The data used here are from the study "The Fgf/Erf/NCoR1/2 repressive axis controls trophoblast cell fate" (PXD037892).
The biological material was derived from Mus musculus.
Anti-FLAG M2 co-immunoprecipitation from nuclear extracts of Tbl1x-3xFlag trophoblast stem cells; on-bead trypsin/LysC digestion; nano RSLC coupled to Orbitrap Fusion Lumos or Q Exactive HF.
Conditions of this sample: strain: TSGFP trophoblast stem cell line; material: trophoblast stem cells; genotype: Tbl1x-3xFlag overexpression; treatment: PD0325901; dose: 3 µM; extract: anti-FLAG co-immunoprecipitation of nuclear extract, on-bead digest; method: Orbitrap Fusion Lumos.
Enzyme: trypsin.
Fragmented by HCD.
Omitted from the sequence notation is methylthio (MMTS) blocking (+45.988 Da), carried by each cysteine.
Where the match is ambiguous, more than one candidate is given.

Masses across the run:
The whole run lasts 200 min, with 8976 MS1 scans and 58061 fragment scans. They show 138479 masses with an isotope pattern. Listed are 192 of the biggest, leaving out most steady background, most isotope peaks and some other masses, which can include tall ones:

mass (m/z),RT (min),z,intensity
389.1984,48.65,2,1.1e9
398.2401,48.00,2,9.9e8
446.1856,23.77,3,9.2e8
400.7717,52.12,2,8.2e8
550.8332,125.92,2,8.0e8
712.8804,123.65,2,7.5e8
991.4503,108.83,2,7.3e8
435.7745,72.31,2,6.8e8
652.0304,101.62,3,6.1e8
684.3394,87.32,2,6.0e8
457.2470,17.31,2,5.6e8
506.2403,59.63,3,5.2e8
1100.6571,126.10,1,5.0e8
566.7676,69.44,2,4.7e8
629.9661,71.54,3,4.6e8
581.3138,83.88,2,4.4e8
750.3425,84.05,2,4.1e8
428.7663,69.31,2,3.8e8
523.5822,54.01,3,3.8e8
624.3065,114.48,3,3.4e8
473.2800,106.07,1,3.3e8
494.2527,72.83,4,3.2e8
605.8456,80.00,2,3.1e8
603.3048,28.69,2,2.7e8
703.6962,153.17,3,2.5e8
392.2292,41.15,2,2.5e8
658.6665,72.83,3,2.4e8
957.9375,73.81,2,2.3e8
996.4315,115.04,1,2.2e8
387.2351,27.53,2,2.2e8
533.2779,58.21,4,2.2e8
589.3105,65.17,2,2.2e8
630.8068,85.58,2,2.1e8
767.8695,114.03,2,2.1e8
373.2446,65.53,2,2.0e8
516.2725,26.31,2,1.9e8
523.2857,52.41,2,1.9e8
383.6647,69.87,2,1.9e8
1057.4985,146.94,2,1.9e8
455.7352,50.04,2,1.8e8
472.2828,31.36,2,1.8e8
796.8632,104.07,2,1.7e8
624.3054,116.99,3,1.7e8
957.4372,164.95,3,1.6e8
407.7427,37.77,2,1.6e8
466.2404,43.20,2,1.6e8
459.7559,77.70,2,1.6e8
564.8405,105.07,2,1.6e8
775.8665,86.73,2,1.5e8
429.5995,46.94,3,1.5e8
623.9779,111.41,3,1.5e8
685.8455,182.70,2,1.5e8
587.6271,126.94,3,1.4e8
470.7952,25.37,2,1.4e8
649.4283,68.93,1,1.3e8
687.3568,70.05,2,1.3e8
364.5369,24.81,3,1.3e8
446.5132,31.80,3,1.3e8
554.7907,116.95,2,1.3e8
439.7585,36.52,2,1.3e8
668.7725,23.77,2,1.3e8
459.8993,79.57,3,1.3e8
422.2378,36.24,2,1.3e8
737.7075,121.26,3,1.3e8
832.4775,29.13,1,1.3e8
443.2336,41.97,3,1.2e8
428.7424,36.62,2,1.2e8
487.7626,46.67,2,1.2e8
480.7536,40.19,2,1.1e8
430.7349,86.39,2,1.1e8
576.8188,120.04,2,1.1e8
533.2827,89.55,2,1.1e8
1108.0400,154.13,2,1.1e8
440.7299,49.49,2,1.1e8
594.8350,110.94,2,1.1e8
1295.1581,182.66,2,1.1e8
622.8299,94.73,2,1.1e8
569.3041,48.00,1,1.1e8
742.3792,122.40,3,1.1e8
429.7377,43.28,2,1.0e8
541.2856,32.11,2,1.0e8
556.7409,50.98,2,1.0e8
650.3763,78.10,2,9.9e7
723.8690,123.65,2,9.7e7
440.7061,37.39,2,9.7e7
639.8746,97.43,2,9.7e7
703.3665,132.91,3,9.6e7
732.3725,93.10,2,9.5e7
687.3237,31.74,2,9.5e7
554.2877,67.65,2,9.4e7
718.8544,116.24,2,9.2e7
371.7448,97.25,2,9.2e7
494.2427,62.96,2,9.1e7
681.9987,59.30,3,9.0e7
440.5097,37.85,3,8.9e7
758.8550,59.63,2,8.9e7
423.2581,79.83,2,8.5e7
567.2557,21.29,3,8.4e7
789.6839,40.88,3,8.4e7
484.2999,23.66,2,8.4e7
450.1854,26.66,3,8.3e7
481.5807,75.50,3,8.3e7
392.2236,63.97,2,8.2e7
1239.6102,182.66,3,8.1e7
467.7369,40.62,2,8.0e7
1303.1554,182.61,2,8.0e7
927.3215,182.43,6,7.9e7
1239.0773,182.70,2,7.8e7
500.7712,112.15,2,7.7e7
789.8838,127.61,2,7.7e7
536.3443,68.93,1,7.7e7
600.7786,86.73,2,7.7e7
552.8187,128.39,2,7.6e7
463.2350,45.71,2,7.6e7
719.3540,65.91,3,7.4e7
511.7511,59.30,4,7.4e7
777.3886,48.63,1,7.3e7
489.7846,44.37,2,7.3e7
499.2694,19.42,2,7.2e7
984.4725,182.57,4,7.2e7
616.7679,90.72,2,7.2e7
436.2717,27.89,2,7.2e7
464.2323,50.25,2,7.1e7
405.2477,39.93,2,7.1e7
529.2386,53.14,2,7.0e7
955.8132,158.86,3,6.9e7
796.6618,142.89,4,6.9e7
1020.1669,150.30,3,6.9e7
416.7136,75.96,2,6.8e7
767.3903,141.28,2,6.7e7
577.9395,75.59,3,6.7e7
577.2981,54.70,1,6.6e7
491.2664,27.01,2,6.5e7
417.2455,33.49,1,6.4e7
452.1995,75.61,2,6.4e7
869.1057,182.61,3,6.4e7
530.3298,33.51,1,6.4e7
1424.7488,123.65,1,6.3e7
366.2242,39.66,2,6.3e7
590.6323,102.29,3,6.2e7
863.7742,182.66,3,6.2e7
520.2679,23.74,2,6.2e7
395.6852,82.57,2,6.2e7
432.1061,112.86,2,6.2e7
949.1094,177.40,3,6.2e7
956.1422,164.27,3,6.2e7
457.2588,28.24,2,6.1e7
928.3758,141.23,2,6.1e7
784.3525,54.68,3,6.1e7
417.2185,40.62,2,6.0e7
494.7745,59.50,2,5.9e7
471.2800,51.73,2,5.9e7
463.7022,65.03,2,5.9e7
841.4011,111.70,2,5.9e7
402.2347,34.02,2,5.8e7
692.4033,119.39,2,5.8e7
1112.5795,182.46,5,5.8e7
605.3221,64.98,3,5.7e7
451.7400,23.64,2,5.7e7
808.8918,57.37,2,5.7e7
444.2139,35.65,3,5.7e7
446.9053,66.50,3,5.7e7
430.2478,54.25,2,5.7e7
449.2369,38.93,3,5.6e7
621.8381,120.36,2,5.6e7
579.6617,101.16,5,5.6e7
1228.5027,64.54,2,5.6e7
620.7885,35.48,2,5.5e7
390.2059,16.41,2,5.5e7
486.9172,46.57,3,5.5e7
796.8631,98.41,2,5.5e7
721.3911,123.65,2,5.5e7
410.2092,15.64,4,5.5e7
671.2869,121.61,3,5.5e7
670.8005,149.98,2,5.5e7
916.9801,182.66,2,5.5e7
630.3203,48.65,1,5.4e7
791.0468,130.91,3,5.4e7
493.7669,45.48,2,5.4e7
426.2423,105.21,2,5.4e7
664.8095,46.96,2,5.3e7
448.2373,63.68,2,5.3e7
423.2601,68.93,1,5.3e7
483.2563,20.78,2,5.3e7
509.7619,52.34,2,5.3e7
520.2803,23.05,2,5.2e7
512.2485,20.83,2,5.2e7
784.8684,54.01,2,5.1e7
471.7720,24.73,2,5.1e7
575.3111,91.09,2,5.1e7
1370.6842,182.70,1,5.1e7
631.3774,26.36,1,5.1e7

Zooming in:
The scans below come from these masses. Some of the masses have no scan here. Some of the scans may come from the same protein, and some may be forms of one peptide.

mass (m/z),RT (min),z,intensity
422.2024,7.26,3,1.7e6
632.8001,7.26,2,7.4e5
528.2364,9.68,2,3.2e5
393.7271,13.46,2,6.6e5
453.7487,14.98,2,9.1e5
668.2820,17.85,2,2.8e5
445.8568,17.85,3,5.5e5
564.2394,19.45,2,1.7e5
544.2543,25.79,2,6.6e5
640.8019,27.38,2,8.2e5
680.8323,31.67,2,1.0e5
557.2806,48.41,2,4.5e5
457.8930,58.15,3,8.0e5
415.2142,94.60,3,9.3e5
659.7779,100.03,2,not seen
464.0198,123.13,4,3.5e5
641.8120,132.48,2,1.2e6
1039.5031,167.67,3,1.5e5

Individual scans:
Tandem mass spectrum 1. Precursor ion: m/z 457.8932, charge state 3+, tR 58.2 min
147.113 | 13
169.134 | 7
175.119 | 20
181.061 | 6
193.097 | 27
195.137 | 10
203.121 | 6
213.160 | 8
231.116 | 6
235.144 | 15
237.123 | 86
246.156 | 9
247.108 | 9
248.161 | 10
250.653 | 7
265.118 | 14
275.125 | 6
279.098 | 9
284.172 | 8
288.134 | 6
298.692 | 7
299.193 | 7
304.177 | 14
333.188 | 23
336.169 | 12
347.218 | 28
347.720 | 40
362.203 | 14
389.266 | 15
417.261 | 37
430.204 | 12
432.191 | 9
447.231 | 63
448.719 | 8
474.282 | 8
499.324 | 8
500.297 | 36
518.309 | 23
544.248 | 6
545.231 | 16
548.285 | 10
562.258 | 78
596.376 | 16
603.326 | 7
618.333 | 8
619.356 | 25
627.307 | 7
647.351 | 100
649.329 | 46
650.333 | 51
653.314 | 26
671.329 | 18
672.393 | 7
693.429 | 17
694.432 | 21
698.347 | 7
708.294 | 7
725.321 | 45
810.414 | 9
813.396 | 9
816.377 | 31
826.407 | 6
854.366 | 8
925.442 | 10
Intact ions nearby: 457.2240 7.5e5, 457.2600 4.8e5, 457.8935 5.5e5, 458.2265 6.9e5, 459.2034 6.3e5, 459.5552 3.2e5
Peptide candidates:
1) RFITEYDNSAR (0.99)
Source protein: Periphilin-1 (Pphln1, Q8K2H1)
Annotated peaks: y1 = 175.119, y2 = 246.156, b4-H2O++ = 250.653, int YD = 279.098, b2 = 304.177, y3 = 333.188, a3 = 389.266, b3 = 417.261, y4-NH3 = 430.204, y4 = 447.231, b4-H2O = 500.297, b4 = 518.309, y5-H2O = 544.248, y5-NH3 = 545.231, y5 = 562.258, a5 = 619.356, b5 = 647.351, y6-NH3 = 708.294, y6 = 725.321, b6 = 810.414, y7 = 854.366, b7 = 925.442

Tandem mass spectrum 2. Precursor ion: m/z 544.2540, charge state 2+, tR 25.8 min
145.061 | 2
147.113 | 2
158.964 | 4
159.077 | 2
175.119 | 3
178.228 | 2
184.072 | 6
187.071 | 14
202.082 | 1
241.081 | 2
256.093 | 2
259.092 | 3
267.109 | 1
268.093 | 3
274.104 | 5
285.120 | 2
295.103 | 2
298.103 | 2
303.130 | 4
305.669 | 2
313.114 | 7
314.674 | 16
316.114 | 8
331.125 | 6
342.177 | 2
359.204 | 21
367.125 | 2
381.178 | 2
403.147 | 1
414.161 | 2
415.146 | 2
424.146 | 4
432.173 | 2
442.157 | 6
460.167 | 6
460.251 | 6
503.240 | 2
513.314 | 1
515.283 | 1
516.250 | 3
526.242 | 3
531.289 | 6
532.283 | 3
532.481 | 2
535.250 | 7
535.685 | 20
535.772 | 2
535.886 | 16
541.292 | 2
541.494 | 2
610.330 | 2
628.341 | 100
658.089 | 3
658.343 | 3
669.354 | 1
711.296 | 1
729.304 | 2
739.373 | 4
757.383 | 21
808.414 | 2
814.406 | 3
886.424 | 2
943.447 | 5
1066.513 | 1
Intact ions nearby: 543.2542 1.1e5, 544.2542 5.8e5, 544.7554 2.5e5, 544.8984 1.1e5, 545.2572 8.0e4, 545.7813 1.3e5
Peptide candidates:
1) GSGEEPATPSR (0.99)
Source protein: Ran GTPase-activating protein 1 (Rangap1, P46061)
Annotated peaks: b2 = 145.061, int GE-CO = 159.077, y1 = 175.119, b3-H2O = 184.072, int GE = 187.071, b3 = 202.082, int EE-H2O = 241.081, int SGE-H2O = 256.093, int EE = 259.092, int SGE = 274.104, int GEE-H2O = 298.103, a4 = 303.130, y6-H2O++ = 305.669, b4-H2O = 313.114, y6++ = 314.674, int GEE = 316.114, b4 = 331.125, y3-NH3 = 342.177, y3 = 359.204, int SGEE = 403.147, a5 = 432.173, b5-H2O = 442.157, b5 = 460.167, y4 = 460.251, y5 = 531.289, parent-H2O++ = 535.250, y6-H2O = 610.330, y6 = 628.341, b8-H2O = 711.296, b8 = 729.304, y7-H2O = 739.373, y7 = 757.383, y8 = 886.424, y9 = 943.447

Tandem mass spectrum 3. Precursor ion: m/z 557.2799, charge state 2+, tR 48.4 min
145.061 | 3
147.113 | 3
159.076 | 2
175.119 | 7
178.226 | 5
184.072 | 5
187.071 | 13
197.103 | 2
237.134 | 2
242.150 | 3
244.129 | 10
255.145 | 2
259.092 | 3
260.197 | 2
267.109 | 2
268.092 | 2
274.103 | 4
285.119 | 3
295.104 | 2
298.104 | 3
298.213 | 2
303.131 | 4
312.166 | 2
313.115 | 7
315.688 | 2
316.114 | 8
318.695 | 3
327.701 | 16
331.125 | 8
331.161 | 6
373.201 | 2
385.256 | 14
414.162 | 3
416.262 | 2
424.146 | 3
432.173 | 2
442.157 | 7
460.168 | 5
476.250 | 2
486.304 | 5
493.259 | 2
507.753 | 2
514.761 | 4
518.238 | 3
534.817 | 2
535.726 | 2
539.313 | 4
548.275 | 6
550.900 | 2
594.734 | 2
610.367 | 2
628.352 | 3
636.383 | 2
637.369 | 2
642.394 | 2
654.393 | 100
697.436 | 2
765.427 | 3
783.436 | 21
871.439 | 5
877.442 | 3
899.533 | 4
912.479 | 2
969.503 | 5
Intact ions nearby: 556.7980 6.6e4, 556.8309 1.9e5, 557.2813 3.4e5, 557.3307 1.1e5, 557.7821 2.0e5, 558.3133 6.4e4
Peptide candidates:
1) GSGEEPATPLR (0.99)
Source protein: a variant or close relative of Ran GTPase-activating protein 1 (Rangap1, P46061)
Annotated peaks: b2 = 145.061, int GE-CO = 159.076, y1 = 175.119, b3-H2O = 184.072, int GE = 187.071, int EE = 259.092, int SGE = 274.103, int GEE-H2O = 298.104, a4 = 303.131, b4-H2O = 313.115, int GEE = 316.114, y6-H2O++ = 318.695, y6++ = 327.701, b4 = 331.125, y3 = 385.256, a5 = 432.173, b5-H2O = 442.157, b5 = 460.168, y9-H2O++ = 476.250, y4 = 486.304, parent-H2O++ = 548.275, y6-H2O = 636.383, y6-NH3 = 637.369, y6 = 654.393, y7-H2O = 765.427, y7 = 783.436, y8 = 912.479, y9 = 969.503

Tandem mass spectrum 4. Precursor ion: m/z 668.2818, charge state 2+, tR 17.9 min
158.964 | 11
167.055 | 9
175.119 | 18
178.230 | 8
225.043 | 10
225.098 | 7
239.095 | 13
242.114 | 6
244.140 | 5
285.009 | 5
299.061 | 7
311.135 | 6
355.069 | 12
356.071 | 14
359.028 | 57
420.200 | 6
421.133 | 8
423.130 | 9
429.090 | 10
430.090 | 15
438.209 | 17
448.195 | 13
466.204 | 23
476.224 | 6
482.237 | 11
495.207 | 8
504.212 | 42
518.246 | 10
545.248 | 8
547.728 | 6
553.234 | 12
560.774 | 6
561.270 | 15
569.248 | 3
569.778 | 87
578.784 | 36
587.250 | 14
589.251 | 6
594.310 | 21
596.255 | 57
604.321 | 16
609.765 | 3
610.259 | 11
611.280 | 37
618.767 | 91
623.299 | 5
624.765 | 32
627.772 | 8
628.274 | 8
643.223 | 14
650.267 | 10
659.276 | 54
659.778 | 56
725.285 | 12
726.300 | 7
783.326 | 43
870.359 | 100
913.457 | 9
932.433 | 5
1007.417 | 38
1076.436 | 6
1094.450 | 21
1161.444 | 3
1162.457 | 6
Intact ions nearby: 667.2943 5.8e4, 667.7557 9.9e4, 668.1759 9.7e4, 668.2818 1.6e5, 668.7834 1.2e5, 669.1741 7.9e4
Peptide candidates:
1) SGPSHSGDESGYR (0.99)
Source protein: Periphilin-1 (Pphln1, Q8K2H1)
Annotated peaks: y1 = 175.119, int SH = 225.098, b3 = 242.114, b4-H2O = 311.135, a5 = 438.209, b5-H2O = 448.195, b5 = 466.204, y4 = 482.237, y9-H2O++ = 495.207, y9++ = 504.212, y10++ = 547.728, b6 = 553.234, y11-H2O++ = 587.250, y11++ = 596.255, b7 = 610.259, y5 = 611.280, y12++ = 624.765, parent-H2O++ = 659.276, parent-H2O++ iso1 = 659.778, b8 = 725.285, y6 = 726.300, y7 = 783.326, y8 = 870.359, y9 = 1007.417, y10-H2O = 1076.436, y10 = 1094.450, b12 = 1161.444

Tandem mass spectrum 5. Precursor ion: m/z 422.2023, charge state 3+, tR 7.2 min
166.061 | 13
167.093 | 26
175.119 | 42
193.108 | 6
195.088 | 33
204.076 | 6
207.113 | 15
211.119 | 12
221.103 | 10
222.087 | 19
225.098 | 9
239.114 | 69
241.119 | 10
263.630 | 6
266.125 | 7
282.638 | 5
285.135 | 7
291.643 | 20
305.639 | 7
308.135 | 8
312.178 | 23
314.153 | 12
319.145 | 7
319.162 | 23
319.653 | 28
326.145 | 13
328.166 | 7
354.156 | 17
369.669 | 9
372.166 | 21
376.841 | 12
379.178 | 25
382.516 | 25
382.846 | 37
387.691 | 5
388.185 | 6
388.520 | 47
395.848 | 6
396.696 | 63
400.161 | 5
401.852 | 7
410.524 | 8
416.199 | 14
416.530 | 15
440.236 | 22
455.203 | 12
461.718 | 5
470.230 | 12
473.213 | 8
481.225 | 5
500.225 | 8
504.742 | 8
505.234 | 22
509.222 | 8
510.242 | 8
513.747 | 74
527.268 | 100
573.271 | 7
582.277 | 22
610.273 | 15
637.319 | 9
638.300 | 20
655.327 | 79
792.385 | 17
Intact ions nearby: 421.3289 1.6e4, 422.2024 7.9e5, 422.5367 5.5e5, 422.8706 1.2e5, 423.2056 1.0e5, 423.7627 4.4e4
Peptide candidates:
1) THSFHQSQHR (0.99)
Source protein: Periphilin-1 (Pphln1, Q8K2H1)
Annotated peaks: y1 = 175.119, a2 = 211.119, b2-H2O = 221.103, int HS = 225.098, b2 = 239.114, int HQ = 266.125, int FH = 285.135, b5++ = 305.639, b3-H2O = 308.135, y2 = 312.178, y5-H2O++ = 319.162, y5-NH3++ = 319.653, b3 = 326.145, y5++ = 328.166, int HSF-H2O = 354.156, b6++ = 369.669, int HSF = 372.166, y6-H2O++ = 387.691, y6-NH3++ = 388.185, y9+++ = 388.520, y6++ = 396.696, parent-H2O+++ = 416.199, parent-NH3+++ = 416.530, y3 = 440.236, b4-H2O = 455.203, y7-NH3++ = 461.718, y7++ = 470.230, b4 = 473.213, int SFHQ = 500.225, y8-H2O++ = 504.742, y8-NH3++ = 505.234, int HSFH = 509.222, y4-NH3 = 510.242, y8++ = 513.747, y4 = 527.268, y9-H2O++ = 573.271, y9++ = 582.277, b5 = 610.273, y5-H2O = 637.319, y5-NH3 = 638.300, y5 = 655.327, y6 = 792.385

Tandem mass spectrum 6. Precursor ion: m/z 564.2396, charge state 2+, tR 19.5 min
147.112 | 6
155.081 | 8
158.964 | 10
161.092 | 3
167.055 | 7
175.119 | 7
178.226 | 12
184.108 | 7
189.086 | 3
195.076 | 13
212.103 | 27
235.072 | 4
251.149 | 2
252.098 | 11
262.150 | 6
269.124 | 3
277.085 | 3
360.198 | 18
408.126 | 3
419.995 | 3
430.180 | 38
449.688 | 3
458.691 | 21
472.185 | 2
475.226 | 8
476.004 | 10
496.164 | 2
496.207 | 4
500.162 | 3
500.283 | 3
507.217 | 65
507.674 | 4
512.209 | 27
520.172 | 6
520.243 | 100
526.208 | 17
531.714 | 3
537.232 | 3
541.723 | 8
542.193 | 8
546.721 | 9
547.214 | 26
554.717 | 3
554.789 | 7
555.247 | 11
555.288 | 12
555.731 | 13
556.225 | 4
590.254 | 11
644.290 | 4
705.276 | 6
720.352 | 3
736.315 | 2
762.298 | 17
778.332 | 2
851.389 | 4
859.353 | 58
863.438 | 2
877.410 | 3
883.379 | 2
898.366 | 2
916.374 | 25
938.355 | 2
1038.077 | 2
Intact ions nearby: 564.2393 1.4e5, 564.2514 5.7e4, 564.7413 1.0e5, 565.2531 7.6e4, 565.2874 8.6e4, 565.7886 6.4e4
Peptide candidates:
1) NPGPGDDDGQR (0.99)
Source protein: Tumor suppressor ARF (Cdkn2a, Q64364)
Annotated peaks: int PG = 155.081, y1 = 175.119, a2 = 184.108, b2-NH3 = 195.076, b2 = 212.103, b3-NH3 = 252.098, b3 = 269.124, y3 = 360.198, y8++ = 430.180, y9-H2O++ = 449.688, y9++ = 458.691, y4 = 475.226, int PGDDD = 500.162, y10++ = 507.217, parent-NH3++ = 555.731, y5 = 590.254, y6 = 705.276, y7 = 762.298, y8 = 859.353, y9-H2O = 898.366, y9 = 916.374

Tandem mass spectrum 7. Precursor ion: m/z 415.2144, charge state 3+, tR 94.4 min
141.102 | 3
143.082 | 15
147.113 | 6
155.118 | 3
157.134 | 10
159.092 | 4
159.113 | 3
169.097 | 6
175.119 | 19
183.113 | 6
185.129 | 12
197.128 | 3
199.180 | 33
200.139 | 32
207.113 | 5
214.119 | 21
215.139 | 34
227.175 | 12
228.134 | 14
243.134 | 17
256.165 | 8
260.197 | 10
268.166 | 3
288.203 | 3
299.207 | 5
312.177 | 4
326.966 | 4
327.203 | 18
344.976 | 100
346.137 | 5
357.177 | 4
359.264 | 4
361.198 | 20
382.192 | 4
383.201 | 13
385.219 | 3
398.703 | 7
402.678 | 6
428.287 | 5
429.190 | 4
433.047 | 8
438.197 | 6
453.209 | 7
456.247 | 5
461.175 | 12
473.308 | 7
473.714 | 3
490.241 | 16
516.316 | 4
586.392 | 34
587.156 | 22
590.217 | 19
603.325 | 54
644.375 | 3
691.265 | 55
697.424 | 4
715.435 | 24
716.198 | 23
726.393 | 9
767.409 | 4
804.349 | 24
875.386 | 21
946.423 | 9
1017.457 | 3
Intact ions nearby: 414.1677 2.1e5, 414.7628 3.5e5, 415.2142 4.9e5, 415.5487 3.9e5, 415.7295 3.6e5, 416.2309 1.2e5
Peptide candidates:
1) ILAAALTECHR (0.99)
Source protein: Ran GTPase-activating protein 1 (Rangap1, P46061)
Annotated peaks: y1 = 175.119, a2 = 199.180, int AAA = 214.119, b2 = 227.175, int LAA = 256.165, y2 = 312.177, int LAAA = 327.203, y5++ = 346.137, y6++ = 402.678, y7-H2O++ = 429.190, y7++ = 438.197, y3 = 461.175, y8++ = 473.714, y4 = 590.217, y5 = 691.265, y6 = 804.349, y7 = 875.386, y8 = 946.423, y9 = 1017.457

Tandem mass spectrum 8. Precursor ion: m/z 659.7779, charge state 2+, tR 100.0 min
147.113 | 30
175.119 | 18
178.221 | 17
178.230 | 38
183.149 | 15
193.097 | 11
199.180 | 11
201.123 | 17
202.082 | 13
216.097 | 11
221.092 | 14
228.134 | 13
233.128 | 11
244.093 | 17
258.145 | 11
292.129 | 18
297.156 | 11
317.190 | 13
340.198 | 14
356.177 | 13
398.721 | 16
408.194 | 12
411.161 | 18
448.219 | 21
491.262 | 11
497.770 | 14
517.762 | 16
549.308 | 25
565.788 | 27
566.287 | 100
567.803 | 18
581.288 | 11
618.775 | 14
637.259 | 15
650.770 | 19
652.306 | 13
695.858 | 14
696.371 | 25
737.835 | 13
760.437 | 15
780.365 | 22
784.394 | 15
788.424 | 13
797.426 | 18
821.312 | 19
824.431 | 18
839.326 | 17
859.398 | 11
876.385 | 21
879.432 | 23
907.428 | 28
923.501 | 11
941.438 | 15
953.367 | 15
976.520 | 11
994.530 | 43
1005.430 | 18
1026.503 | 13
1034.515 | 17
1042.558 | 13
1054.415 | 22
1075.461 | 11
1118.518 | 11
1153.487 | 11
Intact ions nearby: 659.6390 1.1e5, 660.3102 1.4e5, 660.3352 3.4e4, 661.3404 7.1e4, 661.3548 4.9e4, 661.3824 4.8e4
Peptide candidates:
1) QDCETFGM[Oxidation]VVK (0.90)
Source protein: Periphilin-1 (Pphln1, Q8K2H1)
Annotated peaks: y1 = 147.113, a2 = 216.097, b2 = 244.093, y5 = 549.308, parent-H2O++ = 650.770, y6 = 696.371, y7 = 797.426, y9 = 1075.461

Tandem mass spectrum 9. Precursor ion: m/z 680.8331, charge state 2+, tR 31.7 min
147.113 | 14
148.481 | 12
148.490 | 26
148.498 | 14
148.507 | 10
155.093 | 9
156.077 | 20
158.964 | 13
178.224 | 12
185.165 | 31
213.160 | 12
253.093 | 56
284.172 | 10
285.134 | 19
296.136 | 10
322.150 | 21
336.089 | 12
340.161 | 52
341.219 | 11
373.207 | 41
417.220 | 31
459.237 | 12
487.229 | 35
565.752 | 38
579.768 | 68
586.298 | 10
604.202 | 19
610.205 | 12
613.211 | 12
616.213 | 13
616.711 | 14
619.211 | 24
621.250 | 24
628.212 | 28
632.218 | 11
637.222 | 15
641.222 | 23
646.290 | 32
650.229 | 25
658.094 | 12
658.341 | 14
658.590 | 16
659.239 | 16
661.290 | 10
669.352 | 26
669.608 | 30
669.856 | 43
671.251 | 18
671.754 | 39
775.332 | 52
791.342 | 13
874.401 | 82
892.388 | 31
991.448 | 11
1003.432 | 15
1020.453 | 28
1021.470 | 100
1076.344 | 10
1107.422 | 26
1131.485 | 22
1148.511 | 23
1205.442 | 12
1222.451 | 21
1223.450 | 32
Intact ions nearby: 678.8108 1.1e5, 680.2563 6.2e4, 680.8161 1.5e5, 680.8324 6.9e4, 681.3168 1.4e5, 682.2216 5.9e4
Peptide candidates:
1) IVQQTDTSDPEK (0.99)
Source protein: Ran GTPase-activating protein 1 (Rangap1, P46061)
Annotated peaks: y1 = 147.113, a2 = 185.165, b2 = 213.160, b3 = 341.219, y3 = 373.207, y10-H2O++ = 565.752, y7 = 791.342, y8 = 892.388, y9-NH3 = 1003.432, y9 = 1020.453, y10-NH3 = 1131.485, y10 = 1148.511

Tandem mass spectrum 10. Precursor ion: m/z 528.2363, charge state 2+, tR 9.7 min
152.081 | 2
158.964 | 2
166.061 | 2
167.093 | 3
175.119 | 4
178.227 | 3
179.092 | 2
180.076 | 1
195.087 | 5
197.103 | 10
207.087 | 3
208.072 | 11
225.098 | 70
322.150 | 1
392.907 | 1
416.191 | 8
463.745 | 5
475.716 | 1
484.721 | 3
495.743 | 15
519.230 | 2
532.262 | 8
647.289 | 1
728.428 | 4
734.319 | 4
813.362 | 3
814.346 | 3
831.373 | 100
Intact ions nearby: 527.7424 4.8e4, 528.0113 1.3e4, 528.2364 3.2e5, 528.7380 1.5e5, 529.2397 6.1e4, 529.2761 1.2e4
Peptide candidates:
1) SHPSDGYHR (0.99)
Source protein: Periphilin-1 (Pphln1, Q8K2H1)
Annotated peaks: y1 = 175.119, a2 = 197.103, b2-H2O = 207.087, b2 = 225.098, b3 = 322.150, y7++ = 416.191, y8-H2O++ = 475.716, y8++ = 484.721, parent-H2O++ = 519.230, y4 = 532.262, y5 = 647.289, y6 = 734.319, y7-H2O = 813.362, y7-NH3 = 814.346, y7 = 831.373

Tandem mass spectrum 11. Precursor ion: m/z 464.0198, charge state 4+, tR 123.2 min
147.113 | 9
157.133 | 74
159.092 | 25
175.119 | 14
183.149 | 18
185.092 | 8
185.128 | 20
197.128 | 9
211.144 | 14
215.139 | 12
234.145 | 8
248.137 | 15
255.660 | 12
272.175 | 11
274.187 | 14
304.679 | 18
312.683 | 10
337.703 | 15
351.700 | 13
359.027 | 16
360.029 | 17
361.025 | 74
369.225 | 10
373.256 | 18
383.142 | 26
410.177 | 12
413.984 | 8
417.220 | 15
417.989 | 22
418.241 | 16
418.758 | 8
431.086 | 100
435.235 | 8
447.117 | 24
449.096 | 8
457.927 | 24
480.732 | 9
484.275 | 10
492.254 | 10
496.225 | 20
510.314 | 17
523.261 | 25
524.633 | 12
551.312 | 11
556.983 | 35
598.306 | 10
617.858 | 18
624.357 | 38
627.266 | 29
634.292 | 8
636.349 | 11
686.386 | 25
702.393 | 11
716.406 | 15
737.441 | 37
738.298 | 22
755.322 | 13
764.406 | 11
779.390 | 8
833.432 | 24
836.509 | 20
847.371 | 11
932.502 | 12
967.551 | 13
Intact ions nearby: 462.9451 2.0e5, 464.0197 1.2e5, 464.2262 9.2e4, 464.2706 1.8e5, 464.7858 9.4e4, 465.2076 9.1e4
Peptide candidates:
1) AIPSLHGPLMVLNHVVR (0.99)
Source protein: Ran GTPase-activating protein 1 (Rangap1, P46061)
Annotated peaks: a2 = 157.133, y1 = 175.119, b2 = 185.128, y4++ = 255.660, y2 = 274.187, y5++ = 312.683, y6++ = 369.225, y3 = 373.256, y15++++ = 417.989, y15++++ iso1 = 418.241, y7++ = 418.758, int PSLH = 435.235, y12+++ = 457.927, y8++ = 484.275, int PSLHG = 492.254, y4 = 510.314, y14+++ = 524.633, y15+++ = 556.983, y11++ = 617.858, y5 = 624.357, y12++ = 686.386, y6 = 737.441, y7 = 836.509, y8 = 967.551

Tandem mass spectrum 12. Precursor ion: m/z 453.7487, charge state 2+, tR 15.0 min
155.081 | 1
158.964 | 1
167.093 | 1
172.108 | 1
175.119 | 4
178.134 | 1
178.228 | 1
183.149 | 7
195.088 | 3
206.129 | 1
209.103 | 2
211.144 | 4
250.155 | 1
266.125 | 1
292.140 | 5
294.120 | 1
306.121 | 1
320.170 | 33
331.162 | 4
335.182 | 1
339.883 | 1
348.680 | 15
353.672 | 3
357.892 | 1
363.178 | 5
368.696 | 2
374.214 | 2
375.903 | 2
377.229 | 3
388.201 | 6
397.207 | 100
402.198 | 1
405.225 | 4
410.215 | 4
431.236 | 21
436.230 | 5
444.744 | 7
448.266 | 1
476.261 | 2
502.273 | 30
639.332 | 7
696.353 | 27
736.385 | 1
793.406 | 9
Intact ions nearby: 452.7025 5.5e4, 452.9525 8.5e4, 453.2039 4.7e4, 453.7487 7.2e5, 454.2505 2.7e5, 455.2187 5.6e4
Peptide candidates:
1) LPGHAGGAAR (0.99)
Source protein: Tumor suppressor ARF (Cdkn2a, Q64364)
Annotated peaks: int PG = 155.081, int GH-CO = 167.093, y1 = 175.119, a2 = 183.149, int GH = 195.088, int HA = 209.103, b2 = 211.144, b3-H2O = 250.155, int GHA = 266.125, int PGH = 292.140, y7++ = 320.170, y8++ = 348.680, int PGHA = 363.178, y4 = 374.214, a4 = 377.229, y9++ = 397.207, b4 = 405.225, y5 = 431.236, parent-H2O++ = 444.744, a5 = 448.266, b5 = 476.261, y6 = 502.273, y7 = 639.332, y8 = 696.353, y9 = 793.406

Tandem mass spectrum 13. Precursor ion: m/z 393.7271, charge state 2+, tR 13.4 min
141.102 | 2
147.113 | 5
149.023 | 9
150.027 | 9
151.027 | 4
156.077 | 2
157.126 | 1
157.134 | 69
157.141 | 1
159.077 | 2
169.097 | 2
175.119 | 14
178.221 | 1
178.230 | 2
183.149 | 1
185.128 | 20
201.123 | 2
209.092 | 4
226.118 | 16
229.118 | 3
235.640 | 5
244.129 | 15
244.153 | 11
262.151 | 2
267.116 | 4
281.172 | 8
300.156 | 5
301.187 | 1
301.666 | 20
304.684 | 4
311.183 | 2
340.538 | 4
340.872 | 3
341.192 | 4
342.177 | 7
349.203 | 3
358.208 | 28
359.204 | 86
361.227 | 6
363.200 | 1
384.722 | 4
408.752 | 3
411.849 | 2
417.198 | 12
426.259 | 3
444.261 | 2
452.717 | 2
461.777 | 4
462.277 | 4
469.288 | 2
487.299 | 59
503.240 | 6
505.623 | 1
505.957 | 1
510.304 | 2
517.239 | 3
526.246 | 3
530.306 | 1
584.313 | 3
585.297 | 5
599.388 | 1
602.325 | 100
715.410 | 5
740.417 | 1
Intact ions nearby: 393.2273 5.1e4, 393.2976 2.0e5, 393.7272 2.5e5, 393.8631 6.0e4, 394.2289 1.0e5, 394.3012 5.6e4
Peptide candidates:
1) ALDKPSR (0.99)
Source protein: Periphilin-1 (Pphln1, Q8K2H1)
Annotated peaks: a2 = 157.134, y1 = 175.119, b2 = 185.128, int LD-CO = 201.123, int LD = 229.118, y4-NH3++ = 235.640, int DK = 244.129, y4++ = 244.153, y2 = 262.151, b3 = 300.156, y5++ = 301.666, y3-H2O = 341.192, y3-NH3 = 342.177, y6-H2O++ = 349.203, y6++ = 358.208, y3 = 359.204, parent-H2O++ = 384.722, y4-H2O = 469.288, y4 = 487.299, y5-H2O = 584.313, y5-NH3 = 585.297, y5 = 602.325, y6 = 715.410

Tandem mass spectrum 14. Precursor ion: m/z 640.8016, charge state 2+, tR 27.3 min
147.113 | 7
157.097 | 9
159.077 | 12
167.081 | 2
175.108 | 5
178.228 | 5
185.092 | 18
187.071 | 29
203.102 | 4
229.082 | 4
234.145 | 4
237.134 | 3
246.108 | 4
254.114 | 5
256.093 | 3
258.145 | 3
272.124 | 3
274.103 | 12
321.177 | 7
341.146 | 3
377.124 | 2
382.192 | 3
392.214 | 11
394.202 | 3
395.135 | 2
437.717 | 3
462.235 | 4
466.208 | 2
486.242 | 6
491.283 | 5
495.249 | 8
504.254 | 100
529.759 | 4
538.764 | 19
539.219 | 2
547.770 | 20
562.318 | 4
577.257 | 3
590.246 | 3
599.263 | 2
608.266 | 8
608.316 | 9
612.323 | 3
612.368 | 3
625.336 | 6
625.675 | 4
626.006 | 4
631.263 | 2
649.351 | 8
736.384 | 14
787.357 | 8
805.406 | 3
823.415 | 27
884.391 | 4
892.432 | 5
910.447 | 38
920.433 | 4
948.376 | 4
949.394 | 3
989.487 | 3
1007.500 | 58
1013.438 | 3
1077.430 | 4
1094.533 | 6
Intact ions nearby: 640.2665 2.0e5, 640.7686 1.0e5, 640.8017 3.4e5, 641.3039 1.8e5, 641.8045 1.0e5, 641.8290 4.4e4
Peptide candidates:
1) DASPSSSSAVASSK (0.99)
Source protein: Periphilin-1 (Pphln1, Q8K2H1)
Annotated peaks: y1 = 147.113, int SP-CO = 157.097, a2 = 159.077, int SP-H2O = 167.081, int SP = 185.092, b2 = 187.071, y2 = 234.145, a3 = 246.108, int SPS-H2O = 254.114, b3-H2O = 256.093, int SAV = 258.145, int SPS = 272.124, b3 = 274.103, y3 = 321.177, y4 = 392.214, y5 = 491.283, y11-H2O++ = 495.249, y11++ = 504.254, y12-H2O++ = 538.764, y12++ = 547.770, y6 = 562.318, y7 = 649.351, y8 = 736.384, y9-H2O = 805.406, y9 = 823.415, y10-H2O = 892.432, y10 = 910.447, y11-H2O = 989.487, y11 = 1007.500, y12 = 1094.533

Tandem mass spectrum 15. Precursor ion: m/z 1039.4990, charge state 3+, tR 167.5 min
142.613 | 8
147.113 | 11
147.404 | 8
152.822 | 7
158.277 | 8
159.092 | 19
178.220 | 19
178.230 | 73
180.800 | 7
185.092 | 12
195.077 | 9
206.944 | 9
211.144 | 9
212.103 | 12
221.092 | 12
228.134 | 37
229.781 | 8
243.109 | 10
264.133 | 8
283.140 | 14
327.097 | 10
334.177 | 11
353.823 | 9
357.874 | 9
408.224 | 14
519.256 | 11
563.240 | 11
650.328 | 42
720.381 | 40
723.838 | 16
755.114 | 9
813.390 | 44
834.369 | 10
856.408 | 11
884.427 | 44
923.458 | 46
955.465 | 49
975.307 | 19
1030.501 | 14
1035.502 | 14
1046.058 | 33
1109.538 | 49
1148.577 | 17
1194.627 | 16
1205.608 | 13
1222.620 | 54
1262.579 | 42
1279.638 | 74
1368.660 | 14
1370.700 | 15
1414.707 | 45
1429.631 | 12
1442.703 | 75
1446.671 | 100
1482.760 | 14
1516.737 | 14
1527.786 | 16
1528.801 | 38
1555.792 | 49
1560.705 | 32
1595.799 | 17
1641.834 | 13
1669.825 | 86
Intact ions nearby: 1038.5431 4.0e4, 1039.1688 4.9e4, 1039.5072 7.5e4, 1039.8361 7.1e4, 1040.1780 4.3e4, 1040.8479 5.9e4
Peptide candidates: no peptide assigned

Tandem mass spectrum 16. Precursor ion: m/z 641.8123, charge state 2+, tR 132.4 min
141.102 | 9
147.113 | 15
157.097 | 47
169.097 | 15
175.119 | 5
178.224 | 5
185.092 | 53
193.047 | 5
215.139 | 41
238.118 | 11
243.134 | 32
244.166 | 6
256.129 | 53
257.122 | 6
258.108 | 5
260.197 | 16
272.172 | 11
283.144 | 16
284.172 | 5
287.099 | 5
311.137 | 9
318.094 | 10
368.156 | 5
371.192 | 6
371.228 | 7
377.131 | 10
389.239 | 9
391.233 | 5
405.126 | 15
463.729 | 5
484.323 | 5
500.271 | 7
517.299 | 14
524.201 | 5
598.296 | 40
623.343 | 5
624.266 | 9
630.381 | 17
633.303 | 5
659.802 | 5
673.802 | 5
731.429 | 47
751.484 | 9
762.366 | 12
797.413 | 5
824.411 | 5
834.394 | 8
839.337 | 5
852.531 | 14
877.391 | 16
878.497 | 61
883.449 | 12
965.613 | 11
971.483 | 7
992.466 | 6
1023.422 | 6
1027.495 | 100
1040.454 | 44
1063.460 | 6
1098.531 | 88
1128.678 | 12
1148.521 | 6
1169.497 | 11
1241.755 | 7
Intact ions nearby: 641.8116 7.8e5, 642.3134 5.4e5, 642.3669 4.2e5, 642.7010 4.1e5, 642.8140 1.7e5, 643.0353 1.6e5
Peptide candidates:
1) SPACFTLQELK (0.99)
Source protein: Ran GTPase-activating protein 1 (Rangap1, P46061)
Annotated peaks: int PA-CO = 141.102, y1 = 147.113, a2 = 157.097, int PA = 169.097, b2 = 185.092, int TL = 215.139, b3-H2O = 238.118, b3 = 256.129, int QE = 258.108, y2 = 260.197, int PAC = 318.094, int LQE = 371.192, y3-H2O = 371.228, a4 = 377.131, y3 = 389.239, b4 = 405.126, y4-NH3 = 500.271, y4 = 517.299, y10++ = 598.296, y5 = 630.381, parent-NH3++ = 633.303, y6 = 731.429, y7 = 878.497, b9 = 1023.422, y8 = 1027.495, y9 = 1098.531
Likely interfering peptide: IEANAGQLYLTGVVVLHK (3+), giving b2 = 243.134, y2 = 284.172, y7 = 751.484, b8 = 797.413, y8 = 852.531, y9 = 965.613, y10 = 1128.678, y11 = 1241.755

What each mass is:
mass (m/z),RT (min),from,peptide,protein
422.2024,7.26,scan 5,THSFHQSQHR,Pphln1
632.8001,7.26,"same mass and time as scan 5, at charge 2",THSFHQSQHR,Pphln1
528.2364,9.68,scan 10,SHPSDGYHR,Pphln1
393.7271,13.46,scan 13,ALDKPSR,Pphln1
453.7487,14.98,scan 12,LPGHAGGAAR,Cdkn2a
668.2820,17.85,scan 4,SGPSHSGDESGYR,Pphln1
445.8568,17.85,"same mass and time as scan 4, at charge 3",SGPSHSGDESGYR,Pphln1
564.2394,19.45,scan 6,NPGPGDDDGQR,Cdkn2a
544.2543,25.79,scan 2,GSGEEPATPSR,Rangap1
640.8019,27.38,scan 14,DASPSSSSAVASSK,Pphln1
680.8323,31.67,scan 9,IVQQTDTSDPEK,Rangap1
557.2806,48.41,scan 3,GSGEEPATPLR,a variant or close relative of Rangap1
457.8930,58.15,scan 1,RFITEYDNSAR,Pphln1
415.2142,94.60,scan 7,ILAAALTECHR,Rangap1
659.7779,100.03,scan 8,QDCETFGM[Oxidation]VVK,Pphln1
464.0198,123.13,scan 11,AIPSLHGPLMVLNHVVR,Rangap1
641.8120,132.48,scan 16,SPACFTLQELK,Rangap1
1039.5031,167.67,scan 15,unlabelled,-

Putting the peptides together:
- Scans 1, 4, 5, 8, 10, 13 and 14: 7 peptides of Periphilin-1 (Pphln1, Q8K2H1). These scans cover residues 21-29, 87-99, 175-184, 217-237, 321-331 and 365-375 of its 381 residues.
- Scans 2, 3, 7, 9, 11 and 16: 6 peptides of Ran GTPase-activating protein 1 (Rangap1, P46061) or of its close relatives.
- Scans 6 and 12: 2 peptides of Tumor suppressor ARF (Cdkn2a, Q64364). These scans cover residues 60-70 and 103-112 of its 169 residues.